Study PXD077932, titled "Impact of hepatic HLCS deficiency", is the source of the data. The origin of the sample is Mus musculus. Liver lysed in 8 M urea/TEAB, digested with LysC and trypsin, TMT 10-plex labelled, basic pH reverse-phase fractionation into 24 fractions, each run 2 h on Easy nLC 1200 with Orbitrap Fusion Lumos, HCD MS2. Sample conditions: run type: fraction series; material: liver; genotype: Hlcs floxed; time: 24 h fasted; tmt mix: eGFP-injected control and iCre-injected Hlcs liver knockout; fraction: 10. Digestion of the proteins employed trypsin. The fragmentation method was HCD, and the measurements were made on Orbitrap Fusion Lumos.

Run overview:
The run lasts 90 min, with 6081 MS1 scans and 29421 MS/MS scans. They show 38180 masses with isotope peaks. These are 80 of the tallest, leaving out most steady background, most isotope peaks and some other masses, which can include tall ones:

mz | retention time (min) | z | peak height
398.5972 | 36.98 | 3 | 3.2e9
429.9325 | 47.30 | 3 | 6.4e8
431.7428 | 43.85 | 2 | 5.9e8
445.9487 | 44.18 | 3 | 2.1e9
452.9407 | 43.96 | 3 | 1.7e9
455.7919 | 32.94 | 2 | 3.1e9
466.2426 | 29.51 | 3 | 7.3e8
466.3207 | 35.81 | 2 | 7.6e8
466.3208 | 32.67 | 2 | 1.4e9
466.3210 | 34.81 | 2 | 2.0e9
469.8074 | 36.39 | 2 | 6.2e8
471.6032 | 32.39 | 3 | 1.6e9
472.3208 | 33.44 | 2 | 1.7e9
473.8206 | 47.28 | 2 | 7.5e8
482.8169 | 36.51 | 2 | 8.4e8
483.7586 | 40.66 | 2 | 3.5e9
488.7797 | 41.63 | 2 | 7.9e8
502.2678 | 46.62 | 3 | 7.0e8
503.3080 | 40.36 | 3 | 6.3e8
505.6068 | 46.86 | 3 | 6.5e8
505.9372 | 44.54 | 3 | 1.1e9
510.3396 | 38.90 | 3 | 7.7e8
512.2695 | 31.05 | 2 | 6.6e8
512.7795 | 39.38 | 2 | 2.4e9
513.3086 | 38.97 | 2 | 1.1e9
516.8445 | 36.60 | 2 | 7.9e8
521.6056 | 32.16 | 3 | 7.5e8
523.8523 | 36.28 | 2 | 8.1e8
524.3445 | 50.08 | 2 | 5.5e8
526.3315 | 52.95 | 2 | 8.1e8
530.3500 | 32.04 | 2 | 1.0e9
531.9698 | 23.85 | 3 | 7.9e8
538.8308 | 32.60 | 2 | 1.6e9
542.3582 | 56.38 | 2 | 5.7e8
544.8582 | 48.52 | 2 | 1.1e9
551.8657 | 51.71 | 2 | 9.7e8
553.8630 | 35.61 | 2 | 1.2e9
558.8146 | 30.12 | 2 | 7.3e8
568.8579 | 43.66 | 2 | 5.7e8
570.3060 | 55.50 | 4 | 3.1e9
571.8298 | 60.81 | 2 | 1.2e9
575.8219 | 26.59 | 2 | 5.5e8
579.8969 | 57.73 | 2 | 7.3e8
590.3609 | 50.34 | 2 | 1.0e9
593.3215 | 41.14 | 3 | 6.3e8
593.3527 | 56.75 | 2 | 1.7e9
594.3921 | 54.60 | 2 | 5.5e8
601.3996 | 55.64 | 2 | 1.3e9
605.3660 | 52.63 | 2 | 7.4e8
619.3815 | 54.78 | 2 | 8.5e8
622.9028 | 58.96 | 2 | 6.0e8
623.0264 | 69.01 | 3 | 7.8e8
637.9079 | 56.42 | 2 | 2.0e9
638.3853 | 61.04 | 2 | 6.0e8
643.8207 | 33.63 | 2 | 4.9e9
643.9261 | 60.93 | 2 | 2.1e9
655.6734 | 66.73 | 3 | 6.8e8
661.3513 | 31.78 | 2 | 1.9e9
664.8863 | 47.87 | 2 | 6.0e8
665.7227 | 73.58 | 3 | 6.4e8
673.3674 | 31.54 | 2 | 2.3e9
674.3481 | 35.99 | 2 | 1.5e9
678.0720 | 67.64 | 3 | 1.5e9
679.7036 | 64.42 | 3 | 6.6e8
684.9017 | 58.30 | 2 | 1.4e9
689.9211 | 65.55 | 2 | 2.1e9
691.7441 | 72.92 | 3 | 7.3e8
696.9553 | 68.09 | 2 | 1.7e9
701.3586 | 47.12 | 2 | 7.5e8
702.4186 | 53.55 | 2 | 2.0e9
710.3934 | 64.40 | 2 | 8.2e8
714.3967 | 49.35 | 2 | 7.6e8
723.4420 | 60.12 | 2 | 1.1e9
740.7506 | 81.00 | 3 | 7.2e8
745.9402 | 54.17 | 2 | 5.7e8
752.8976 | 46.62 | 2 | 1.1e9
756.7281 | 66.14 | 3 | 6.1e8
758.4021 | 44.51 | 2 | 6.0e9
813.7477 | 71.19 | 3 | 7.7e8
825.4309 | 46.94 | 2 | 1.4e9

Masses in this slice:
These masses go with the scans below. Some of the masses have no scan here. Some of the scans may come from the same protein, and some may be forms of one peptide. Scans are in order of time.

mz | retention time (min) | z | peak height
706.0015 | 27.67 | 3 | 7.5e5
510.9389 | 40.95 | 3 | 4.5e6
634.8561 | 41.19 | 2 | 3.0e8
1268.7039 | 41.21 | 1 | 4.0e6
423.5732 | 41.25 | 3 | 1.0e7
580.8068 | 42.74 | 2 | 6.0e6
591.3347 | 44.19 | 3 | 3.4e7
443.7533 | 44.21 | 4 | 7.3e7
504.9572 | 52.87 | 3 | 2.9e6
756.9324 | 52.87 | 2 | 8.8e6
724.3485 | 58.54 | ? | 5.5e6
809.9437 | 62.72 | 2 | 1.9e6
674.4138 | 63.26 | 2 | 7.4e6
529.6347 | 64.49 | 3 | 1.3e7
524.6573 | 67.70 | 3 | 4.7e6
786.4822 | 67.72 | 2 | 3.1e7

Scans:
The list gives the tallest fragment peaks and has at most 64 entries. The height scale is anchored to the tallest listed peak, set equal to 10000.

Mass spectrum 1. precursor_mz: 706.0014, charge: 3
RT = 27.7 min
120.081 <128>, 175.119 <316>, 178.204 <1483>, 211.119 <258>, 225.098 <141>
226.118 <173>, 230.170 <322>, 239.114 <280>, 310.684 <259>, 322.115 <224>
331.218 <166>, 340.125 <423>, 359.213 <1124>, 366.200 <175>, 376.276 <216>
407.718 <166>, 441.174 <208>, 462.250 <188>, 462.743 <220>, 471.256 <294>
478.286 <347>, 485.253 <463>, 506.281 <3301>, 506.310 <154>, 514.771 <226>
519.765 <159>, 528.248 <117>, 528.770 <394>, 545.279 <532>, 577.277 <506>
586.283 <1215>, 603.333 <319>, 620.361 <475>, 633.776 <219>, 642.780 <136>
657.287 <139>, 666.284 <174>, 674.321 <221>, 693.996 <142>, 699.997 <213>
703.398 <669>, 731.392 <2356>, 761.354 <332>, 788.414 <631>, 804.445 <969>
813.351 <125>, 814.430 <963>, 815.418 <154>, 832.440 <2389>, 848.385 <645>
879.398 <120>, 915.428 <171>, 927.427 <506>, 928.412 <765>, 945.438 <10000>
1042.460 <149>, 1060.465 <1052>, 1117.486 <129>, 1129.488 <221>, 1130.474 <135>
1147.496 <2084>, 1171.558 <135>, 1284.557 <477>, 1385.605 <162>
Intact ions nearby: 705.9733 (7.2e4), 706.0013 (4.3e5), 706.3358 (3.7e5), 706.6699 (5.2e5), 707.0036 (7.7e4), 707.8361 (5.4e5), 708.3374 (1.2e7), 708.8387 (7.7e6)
Call: [TMT6plex]-EFPQTHSDPSSEQQNR (prob. 0.99)
Protein: Glucocorticoid receptor (Nr3c1, P06537)
Labelled peaks:
- 120.081: Imm-F
- 175.119: y1
- 211.119: internal-TH-CO
- 225.098: internal-HS
- 226.118: internal-PQ
- 230.170: intact tag
- 239.114: internal-TH
- 322.115: internal-HSD-H2O
- 331.218: a1
- 340.125: internal-HSD
- 359.213: b1
- 441.174: internal-THSD
- 478.286: a2
- 485.253: b6²⁺
- 506.281: b2
- 519.765: b7-H2O²⁺
- 528.248: y4-NH3
- 528.770: b7²⁺
- 545.279: y4
- 577.277: b8-H2O²⁺
- 586.283: b8²⁺
- 603.333: b3
- 633.776: y11-H2O²⁺
- 642.780: y11²⁺
- 657.287: internal-PSSEQQ
- 666.284: internal-PQTHSD
- 674.321: y5
- 699.997: p-H2O³⁺
- 703.398: a4
- 731.392: b4
- 761.354: y6
- 804.445: a5
- 814.430: b5-H2O
- 815.418: b5-NH3
- 832.440: b5
- 848.385: y7
- 879.398: y15²⁺
- 927.427: y8-H2O
- 928.412: y8-NH3
- 945.438: y8
- 1042.460: y9-H2O
- 1060.465: y9
- 1129.488: y10-H2O
- 1130.474: y10-NH3
- 1147.496: y10
- 1171.558: b8
- 1284.557: y11
- 1385.605: y12

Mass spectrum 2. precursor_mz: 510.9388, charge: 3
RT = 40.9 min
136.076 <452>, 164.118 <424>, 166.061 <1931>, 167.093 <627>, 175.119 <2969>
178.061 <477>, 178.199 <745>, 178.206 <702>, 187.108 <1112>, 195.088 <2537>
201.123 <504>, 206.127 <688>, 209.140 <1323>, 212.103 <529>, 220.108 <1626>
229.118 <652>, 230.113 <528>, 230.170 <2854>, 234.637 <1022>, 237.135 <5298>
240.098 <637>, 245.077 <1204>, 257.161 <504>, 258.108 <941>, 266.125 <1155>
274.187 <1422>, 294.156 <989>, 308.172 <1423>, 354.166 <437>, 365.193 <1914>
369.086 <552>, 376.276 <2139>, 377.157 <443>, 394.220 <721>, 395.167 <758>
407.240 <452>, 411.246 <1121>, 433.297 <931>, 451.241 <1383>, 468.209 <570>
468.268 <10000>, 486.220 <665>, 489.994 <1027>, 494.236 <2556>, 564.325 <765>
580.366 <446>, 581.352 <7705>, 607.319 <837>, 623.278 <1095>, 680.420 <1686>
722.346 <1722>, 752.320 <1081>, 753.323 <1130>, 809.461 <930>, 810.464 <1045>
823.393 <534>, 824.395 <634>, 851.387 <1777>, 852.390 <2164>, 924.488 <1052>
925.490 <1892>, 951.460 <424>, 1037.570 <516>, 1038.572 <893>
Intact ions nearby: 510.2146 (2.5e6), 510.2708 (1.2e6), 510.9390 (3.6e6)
Call: VHQEIDEVIGHVR (prob. 0.99)
Protein: Cytochrome P450 2D26 (Cyp2d26, Q8CIM7)
Labelled peaks:
- 167.093: internal-GH-CO
- 175.119: y1
- 195.088: internal-GH
- 201.123: internal-ID-CO
- 206.127: y3²⁺
- 209.140: a2
- 229.118: internal-ID
- 230.113: internal-QE-CO
- 234.637: y4²⁺
- 237.135: b2
- 240.098: internal-QE-H2O
- 245.077: internal-DE
- 257.161: y2-NH3
- 258.108: internal-QE
- 266.125: internal-HQ
- 274.187: y2
- 294.156: internal-GHV
- 308.172: internal-IGH
- 365.193: b3
- 377.157: internal-HQE-H2O
- 394.220: y3-NH3
- 395.167: internal-HQE
- 407.240: internal-VIGH
- 411.246: y3
- 451.241: y4-NH3
- 468.268: y4
- 486.220: internal-QEID
- 494.236: b4
- 564.325: y5-NH3
- 581.352: y5
- 607.319: b5
- 680.420: y6
- 722.346: b6
- 809.461: y7
- 823.393: a7
- 851.387: b7
- 924.488: y8
- 1037.570: y9

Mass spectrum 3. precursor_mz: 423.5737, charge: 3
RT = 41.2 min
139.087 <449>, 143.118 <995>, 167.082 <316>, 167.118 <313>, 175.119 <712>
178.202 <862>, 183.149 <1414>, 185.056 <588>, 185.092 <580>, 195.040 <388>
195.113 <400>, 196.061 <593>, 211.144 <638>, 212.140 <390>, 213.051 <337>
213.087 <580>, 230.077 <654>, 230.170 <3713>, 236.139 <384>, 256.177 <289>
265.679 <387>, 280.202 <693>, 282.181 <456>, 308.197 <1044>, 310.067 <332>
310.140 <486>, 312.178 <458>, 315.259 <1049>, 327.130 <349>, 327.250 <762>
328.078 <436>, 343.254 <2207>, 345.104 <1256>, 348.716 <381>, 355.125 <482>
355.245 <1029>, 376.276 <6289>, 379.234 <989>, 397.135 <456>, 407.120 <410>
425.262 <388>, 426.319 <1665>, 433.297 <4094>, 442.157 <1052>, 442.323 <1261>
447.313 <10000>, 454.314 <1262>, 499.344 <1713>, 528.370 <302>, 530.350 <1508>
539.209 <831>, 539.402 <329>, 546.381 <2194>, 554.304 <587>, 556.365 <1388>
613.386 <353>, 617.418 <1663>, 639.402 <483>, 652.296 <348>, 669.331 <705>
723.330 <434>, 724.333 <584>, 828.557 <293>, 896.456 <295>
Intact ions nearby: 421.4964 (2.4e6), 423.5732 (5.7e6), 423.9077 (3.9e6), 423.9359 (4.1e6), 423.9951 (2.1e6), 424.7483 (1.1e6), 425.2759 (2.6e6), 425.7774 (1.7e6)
Call: DNDPPIAVAK[TMT6plex] (prob. 0.99)
Protein: Protein disulfide-isomerase A4 (Pdia4, P08003)
Labelled peaks:
- 213.051: b2-NH3
- 230.077: b2
- 230.170: intact tag
- 282.181: internal-PIA
- 308.197: internal-PPI
- 310.140: internal-DPP
- 327.130: internal-NDP
- 328.078: b3-NH3
- 345.104: b3
- 376.276: y1
- 379.234: internal-PPIA
- 442.157: b4
- 447.313: y2
- 528.370: y3-H2O
- 539.209: b5
- 546.381: y3
- 617.418: y4
- 652.296: b6
- 723.330: b7

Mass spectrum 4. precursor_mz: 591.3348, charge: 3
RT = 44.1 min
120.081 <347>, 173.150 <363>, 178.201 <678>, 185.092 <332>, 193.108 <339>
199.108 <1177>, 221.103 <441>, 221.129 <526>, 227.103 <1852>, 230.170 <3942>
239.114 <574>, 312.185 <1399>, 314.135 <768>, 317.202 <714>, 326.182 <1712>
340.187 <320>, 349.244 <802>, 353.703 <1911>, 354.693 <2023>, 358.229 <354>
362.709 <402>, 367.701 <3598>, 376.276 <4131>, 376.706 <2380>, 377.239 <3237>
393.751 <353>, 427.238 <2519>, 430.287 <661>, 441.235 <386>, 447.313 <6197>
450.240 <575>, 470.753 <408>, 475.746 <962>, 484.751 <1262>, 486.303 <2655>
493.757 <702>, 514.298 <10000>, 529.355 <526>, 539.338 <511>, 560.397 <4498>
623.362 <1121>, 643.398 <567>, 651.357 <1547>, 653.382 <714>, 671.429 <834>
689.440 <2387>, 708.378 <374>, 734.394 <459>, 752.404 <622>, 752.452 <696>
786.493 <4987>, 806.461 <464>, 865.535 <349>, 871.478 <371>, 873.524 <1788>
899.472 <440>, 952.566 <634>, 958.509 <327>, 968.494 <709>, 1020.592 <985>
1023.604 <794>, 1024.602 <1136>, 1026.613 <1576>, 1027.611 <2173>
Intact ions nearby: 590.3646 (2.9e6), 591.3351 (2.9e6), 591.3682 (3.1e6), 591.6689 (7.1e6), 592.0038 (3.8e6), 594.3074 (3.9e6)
Call: [TMT6plex]-FHHTFSPEIAK[TMT6plex] (prob. 0.99)
Protein: Protein disulfide-isomerase A4 (Pdia4, P08003)
Labelled peaks:
- 120.081: Imm-F
- 185.092: internal-SP
- 199.108: internal-PE-CO
- 221.103: internal-HT-H2O
- 227.103: internal-PE
- 230.170: intact tag
- 239.114: internal-HT
- 314.135: internal-SPE
- 326.182: b3²⁺
- 340.187: internal-PEI
- 349.244: a1
- 367.701: b4-H2O²⁺
- 376.276: y1
- 376.706: b4²⁺
- 377.239: b1
- 393.751: y5²⁺
- 430.287: y2-NH3
- 441.235: b5-H2O²⁺
- 447.313: y2
- 450.240: b5²⁺
- 484.751: b6-H2O²⁺
- 486.303: a2
- 493.757: b6²⁺
- 514.298: b2
- 560.397: y3
- 623.362: a3
- 651.357: b3
- 671.429: y4-H2O
- 689.440: y4
- 734.394: b4-H2O
- 752.404: b4
- 786.493: y5
- 871.478: a5
- 873.524: y6
- 899.472: b5
- 968.494: b6-H2O
- 1020.592: y7

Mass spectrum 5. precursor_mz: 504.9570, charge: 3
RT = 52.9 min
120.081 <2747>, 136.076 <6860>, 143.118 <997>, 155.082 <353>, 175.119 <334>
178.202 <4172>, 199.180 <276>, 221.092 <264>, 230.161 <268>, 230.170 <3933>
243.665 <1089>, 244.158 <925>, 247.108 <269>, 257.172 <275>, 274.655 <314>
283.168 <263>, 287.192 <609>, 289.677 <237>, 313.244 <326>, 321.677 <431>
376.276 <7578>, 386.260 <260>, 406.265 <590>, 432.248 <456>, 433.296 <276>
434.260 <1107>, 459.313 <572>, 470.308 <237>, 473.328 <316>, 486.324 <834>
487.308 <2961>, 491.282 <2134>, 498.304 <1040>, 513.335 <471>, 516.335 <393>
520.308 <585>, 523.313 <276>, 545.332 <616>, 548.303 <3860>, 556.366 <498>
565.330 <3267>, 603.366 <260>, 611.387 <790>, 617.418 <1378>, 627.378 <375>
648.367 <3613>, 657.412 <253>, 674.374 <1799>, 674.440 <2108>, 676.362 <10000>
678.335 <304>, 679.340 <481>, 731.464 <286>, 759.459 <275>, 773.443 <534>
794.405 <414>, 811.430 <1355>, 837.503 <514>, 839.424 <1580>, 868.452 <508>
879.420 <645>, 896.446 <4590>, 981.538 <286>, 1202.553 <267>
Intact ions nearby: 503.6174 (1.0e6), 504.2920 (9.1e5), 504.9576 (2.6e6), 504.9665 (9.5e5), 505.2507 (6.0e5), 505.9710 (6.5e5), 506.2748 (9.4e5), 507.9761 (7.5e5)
Call: [TMT6plex]-GFGGQYGIQK[TMT6plex] (prob. 0.99)
Protein: Hematopoietic lineage cell-specific protein (Hcls1, P49710)
Labelled peaks:
- 120.081: Imm-F
- 136.076: Imm-Y
- 221.092: internal-YG
- 230.170: intact tag
- 244.158: y2-NH3²⁺
- 287.192: b1
- 376.276: y1
- 406.265: a2
- 434.260: b2
- 486.324: y2-H2O
- 487.308: y2-NH3
- 491.282: b3
- 520.308: a4
- 548.303: b4
- 617.418: y3
- 648.367: a5
- 657.412: y4-NH3
- 674.440: y4
- 676.362: b5
- 811.430: a6
- 837.503: y5
- 839.424: b6
- 868.452: a7
- 879.420: b7-NH3
- 896.446: b7

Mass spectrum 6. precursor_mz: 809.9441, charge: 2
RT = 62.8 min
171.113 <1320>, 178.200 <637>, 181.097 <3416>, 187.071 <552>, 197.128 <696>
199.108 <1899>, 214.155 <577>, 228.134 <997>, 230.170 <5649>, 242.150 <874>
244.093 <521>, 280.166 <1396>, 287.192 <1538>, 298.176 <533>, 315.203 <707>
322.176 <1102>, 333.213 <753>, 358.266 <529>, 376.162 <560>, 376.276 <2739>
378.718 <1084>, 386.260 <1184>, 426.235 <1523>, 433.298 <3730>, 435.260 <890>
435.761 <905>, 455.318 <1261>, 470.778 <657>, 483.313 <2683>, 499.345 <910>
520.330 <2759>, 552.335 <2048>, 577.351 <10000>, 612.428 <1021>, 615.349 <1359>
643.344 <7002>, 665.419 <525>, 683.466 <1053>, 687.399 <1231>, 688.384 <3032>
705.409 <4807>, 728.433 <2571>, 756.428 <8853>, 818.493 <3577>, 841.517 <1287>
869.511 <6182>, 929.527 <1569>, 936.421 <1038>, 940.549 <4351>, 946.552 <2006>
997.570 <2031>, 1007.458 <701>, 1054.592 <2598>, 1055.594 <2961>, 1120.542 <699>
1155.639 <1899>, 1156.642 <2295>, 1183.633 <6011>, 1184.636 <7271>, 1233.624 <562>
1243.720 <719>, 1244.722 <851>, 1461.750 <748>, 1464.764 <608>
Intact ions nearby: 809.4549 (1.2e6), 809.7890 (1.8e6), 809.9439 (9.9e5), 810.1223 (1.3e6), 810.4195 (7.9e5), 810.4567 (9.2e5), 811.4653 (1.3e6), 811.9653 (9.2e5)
Call: [TMT6plex]-GVILAPYGPEW[Dioxidation]R (prob. 0.40); alternatively something unlisted (prob. 0.60)
Protein: Cytochrome P450 2D26 (Cyp2d26, Q8CIM7), if the peptide is right
Labelled peaks:
- 230.170: intact tag
- 287.192: b1
- 358.266: a2
- 376.162: y2-NH3
- 386.260: b2
- 499.345: b3
- 612.428: b4
- 683.466: b5
- 936.421: y7
- 1007.458: y8
- 1120.542: y9
- 1233.624: y10

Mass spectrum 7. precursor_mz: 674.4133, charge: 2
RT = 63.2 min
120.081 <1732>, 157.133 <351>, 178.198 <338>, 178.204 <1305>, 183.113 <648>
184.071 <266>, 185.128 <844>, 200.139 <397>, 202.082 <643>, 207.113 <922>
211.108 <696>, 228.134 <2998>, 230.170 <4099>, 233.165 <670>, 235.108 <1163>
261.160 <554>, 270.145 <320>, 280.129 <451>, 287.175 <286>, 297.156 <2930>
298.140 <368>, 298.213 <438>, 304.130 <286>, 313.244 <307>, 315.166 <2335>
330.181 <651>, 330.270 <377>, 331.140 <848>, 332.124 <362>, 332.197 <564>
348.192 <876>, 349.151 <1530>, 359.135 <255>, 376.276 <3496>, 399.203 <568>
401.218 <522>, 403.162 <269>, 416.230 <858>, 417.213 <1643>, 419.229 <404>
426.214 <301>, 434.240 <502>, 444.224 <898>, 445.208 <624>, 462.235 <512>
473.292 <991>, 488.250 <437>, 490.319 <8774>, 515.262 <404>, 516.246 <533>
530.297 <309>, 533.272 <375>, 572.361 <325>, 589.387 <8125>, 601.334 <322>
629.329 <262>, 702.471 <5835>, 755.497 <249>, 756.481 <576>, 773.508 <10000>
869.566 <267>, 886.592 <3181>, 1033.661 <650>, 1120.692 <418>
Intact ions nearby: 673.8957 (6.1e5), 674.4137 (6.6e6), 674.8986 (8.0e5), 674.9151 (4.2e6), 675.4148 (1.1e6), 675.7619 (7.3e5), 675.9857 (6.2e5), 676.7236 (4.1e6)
Call: LNSFIALVNK[TMT6plex] (prob. 0.99)
Protein: Cytochrome P450 2D26 (Cyp2d26, Q8CIM7)
Labelled peaks:
- 120.081: Imm-F
- 157.133: internal-IA-CO
- 184.071: internal-NS-H2O
- 185.128: internal-IA
- 200.139: a2
- 202.082: internal-NS
- 207.113: internal-SF-CO
- 211.108: b2-NH3
- 228.134: b2
- 230.170: intact tag
- 233.165: internal-FI-CO
- 235.108: internal-SF
- 261.160: internal-FI
- 287.175: a3
- 297.156: b3-H2O
- 298.140: b3-NH3
- 298.213: internal-IAL
- 315.166: b3
- 330.181: internal-SFI-H2O
- 331.140: internal-NSF-H2O
- 332.197: internal-FIA
- 348.192: internal-SFI
- 349.151: internal-NSF
- 376.276: y1
- 419.229: internal-SFIA
- 434.240: a4
- 444.224: b4-H2O
- 445.208: b4-NH3
- 462.235: b4
- 473.292: y2-NH3
- 490.319: y2
- 572.361: y3-NH3
- 589.387: y3
- 629.329: b6-NH3
- 702.471: y4
- 756.481: y5-NH3
- 773.508: y5
- 869.566: y6-NH3
- 886.592: y6
- 1033.661: y7
- 1120.692: y8

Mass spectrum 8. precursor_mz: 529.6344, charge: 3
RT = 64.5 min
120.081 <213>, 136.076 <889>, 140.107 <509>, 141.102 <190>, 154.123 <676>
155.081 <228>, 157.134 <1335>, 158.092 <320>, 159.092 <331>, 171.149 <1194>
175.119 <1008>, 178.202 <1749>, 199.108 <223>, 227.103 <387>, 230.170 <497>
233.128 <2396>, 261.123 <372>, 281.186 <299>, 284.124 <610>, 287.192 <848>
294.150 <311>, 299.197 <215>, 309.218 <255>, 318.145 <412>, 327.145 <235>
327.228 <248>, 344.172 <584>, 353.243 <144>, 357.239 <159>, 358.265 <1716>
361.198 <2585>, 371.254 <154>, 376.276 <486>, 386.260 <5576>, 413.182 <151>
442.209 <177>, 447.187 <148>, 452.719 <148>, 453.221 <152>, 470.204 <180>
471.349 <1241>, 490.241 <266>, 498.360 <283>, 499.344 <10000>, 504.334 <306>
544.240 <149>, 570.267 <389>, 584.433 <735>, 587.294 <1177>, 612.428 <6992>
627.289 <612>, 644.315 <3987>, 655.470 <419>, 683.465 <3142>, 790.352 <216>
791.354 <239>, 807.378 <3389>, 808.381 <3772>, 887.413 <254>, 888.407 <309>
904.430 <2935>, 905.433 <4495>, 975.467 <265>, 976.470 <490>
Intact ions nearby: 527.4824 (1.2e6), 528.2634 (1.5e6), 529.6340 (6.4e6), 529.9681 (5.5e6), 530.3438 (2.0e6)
Call: [TMT6plex]-GVILAPYGPEWR (prob. 0.99)
Protein: Cytochrome P450 2D26 (Cyp2d26, Q8CIM7)
Labelled peaks:
- 136.076: Imm-Y
- 155.081: internal-GP
- 158.092: y1-NH3
- 159.092: Imm-W
- 175.119: y1
- 199.108: internal-PE-CO
- 227.103: internal-PE
- 230.170: intact tag
- 233.128: internal-PY-CO
- 261.123: internal-PY
- 284.124: internal-GPE
- 287.192: b1
- 294.150: y4²⁺
- 318.145: internal-PYG
- 344.172: y2-NH3
- 358.265: a2
- 361.198: y2
- 386.260: b2
- 413.182: internal-PEW
- 447.187: internal-YGPE
- 452.719: y7²⁺
- 453.221: y7²⁺ iso1
- 470.204: internal-GPEW
- 471.349: a3
- 490.241: y3
- 499.344: b3
- 544.240: internal-PYGPE
- 570.267: y4-NH3
- 584.433: a4
- 587.294: y4
- 612.428: b4
- 627.289: y5-NH3
- 644.315: y5
- 655.470: a5
- 683.465: b5
- 790.352: y6-NH3
- 807.378: y6
- 887.413: y7-NH3
- 904.430: y7
- 975.467: y8

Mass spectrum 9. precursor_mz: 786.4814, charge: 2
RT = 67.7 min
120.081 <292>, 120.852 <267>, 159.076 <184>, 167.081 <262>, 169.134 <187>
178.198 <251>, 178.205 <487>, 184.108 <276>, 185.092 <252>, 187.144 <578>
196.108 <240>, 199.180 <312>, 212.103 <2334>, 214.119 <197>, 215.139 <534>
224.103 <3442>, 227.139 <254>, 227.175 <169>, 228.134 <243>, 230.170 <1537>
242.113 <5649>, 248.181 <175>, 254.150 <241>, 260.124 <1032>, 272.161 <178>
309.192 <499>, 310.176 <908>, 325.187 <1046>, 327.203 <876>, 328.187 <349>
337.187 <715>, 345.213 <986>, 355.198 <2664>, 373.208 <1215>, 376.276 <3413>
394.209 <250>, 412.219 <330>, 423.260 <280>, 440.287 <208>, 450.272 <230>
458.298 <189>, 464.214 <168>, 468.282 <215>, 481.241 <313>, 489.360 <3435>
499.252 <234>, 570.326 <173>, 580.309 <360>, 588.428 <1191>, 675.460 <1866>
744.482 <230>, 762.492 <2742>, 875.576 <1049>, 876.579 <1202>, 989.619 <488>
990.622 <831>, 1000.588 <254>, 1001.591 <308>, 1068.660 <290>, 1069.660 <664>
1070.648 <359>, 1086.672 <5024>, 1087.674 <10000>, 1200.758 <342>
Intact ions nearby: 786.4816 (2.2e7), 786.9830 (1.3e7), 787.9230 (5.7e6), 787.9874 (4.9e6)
Call: GTTLIPNLSSVLK[TMT6plex] (prob. 0.99)
Protein: Cytochrome P450 2D26 (Cyp2d26, Q8CIM7)
Labelled peaks:
- 159.076: b2
- 184.108: internal-PN-CO
- 187.144: internal-TL-CO
- 199.180: internal-LI-CO
- 212.103: internal-PN
- 215.139: internal-TL
- 227.175: internal-LI
- 228.134: internal-NL
- 230.170: intact tag
- 242.113: b3-H2O
- 260.124: b3
- 325.187: internal-IPN
- 345.213: a4
- 355.198: b4-H2O
- 373.208: b4
- 376.276: y1
- 412.219: internal-PNLS
- 468.282: b5-H2O
- 489.360: y2
- 499.252: internal-PNLSS
- 588.428: y3
- 675.460: y4
- 744.482: y5-H2O
- 762.492: y5
- 875.576: y6
- 989.619: y7
- 1068.660: y8-H2O
- 1086.672: y8

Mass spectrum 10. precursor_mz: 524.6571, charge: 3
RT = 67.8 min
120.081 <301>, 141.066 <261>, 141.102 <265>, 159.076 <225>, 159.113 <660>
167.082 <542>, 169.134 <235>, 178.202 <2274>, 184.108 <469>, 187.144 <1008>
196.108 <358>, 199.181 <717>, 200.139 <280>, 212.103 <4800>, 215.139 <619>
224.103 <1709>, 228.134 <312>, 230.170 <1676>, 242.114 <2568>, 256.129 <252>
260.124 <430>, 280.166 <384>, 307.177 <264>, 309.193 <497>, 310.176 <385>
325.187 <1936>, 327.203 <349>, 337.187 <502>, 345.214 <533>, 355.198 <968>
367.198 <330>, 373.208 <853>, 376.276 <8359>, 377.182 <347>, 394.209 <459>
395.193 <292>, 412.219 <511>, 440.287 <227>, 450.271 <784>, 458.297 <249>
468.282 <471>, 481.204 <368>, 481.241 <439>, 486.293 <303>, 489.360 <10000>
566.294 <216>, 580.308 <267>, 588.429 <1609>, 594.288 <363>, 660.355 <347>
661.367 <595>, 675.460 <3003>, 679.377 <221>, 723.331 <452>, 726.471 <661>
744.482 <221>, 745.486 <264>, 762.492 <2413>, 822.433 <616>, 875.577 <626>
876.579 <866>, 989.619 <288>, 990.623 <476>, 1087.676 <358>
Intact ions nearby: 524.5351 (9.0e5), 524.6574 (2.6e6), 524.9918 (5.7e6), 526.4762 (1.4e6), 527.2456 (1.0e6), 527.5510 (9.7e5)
The same neutral mass as scan 9, in a different charge state and at about the same time. The peaks in common include that scan's b4, y1, y2, y3, y4, y5, y6 and y7.
Call: GTTLIPNLSSVLK[TMT6plex] (prob. 0.99)
Protein: Cytochrome P450 2D26 (Cyp2d26, Q8CIM7)
Labelled peaks:
- 141.066: b2-H2O
- 159.076: b2
- 184.108: internal-PN-CO
- 187.144: internal-TL-CO
- 200.139: internal-NL-CO
- 212.103: internal-PN
- 215.139: internal-TL
- 228.134: internal-NL
- 230.170: intact tag
- 242.114: b3-H2O
- 260.124: b3
- 325.187: internal-IPN
- 345.214: a4
- 355.198: b4-H2O
- 373.208: b4
- 376.276: y1
- 412.219: internal-PNLS
- 458.297: a5
- 468.282: b5-H2O
- 486.293: b5
- 489.360: y2
- 588.429: y3
- 675.460: y4
- 679.377: b7-H2O
- 744.482: y5-H2O
- 762.492: y5
- 875.577: y6
- 989.619: y7

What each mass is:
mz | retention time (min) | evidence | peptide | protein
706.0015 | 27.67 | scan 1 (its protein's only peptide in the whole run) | [TMT6plex]-EFPQTHSDPSSEQQNR | Nr3c1 (rests on one peptide)
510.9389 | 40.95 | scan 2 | VHQEIDEVIGHVR | Cyp2d26
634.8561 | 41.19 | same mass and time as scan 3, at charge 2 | DNDPPIAVAK[TMT6plex] | Pdia4
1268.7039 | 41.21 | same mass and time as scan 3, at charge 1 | DNDPPIAVAK[TMT6plex] | Pdia4
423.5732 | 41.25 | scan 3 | DNDPPIAVAK[TMT6plex] | Pdia4
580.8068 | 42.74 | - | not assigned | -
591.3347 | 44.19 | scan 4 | [TMT6plex]-FHHTFSPEIAK[TMT6plex] | Pdia4
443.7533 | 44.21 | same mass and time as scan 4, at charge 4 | [TMT6plex]-FHHTFSPEIAK[TMT6plex] | Pdia4
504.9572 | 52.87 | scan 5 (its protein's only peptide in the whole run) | [TMT6plex]-GFGGQYGIQK[TMT6plex] | Hcls1 (rests on one peptide)
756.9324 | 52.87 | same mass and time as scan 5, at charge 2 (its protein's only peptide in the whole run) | [TMT6plex]-GFGGQYGIQK[TMT6plex] | Hcls1 (rests on one peptide)
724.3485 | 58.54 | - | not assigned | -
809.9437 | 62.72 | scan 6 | [TMT6plex]-GVILAPYGPEW[Dioxidation]R (only a guess) | Cyp2d26, if the peptide is right
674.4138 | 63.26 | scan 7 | LNSFIALVNK[TMT6plex] | Cyp2d26
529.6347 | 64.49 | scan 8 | [TMT6plex]-GVILAPYGPEWR | Cyp2d26
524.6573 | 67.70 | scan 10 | GTTLIPNLSSVLK[TMT6plex] | Cyp2d26
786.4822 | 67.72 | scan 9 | GTTLIPNLSSVLK[TMT6plex] | Cyp2d26

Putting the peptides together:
- Scans 2, 7, 8, 9 and 10: 4 peptides of Cytochrome P450 2D26 (Cyp2d26, Q8CIM7). These scans cover residues 121-132, 247-256, 334-346 and 395-407 of its 500 residues. Scan 6 may belong here too.
- Scans 3 and 4: 2 peptides of Protein disulfide-isomerase A4 (Pdia4, P08003). These scans cover residues 103-112 and 329-339 of its 638 residues.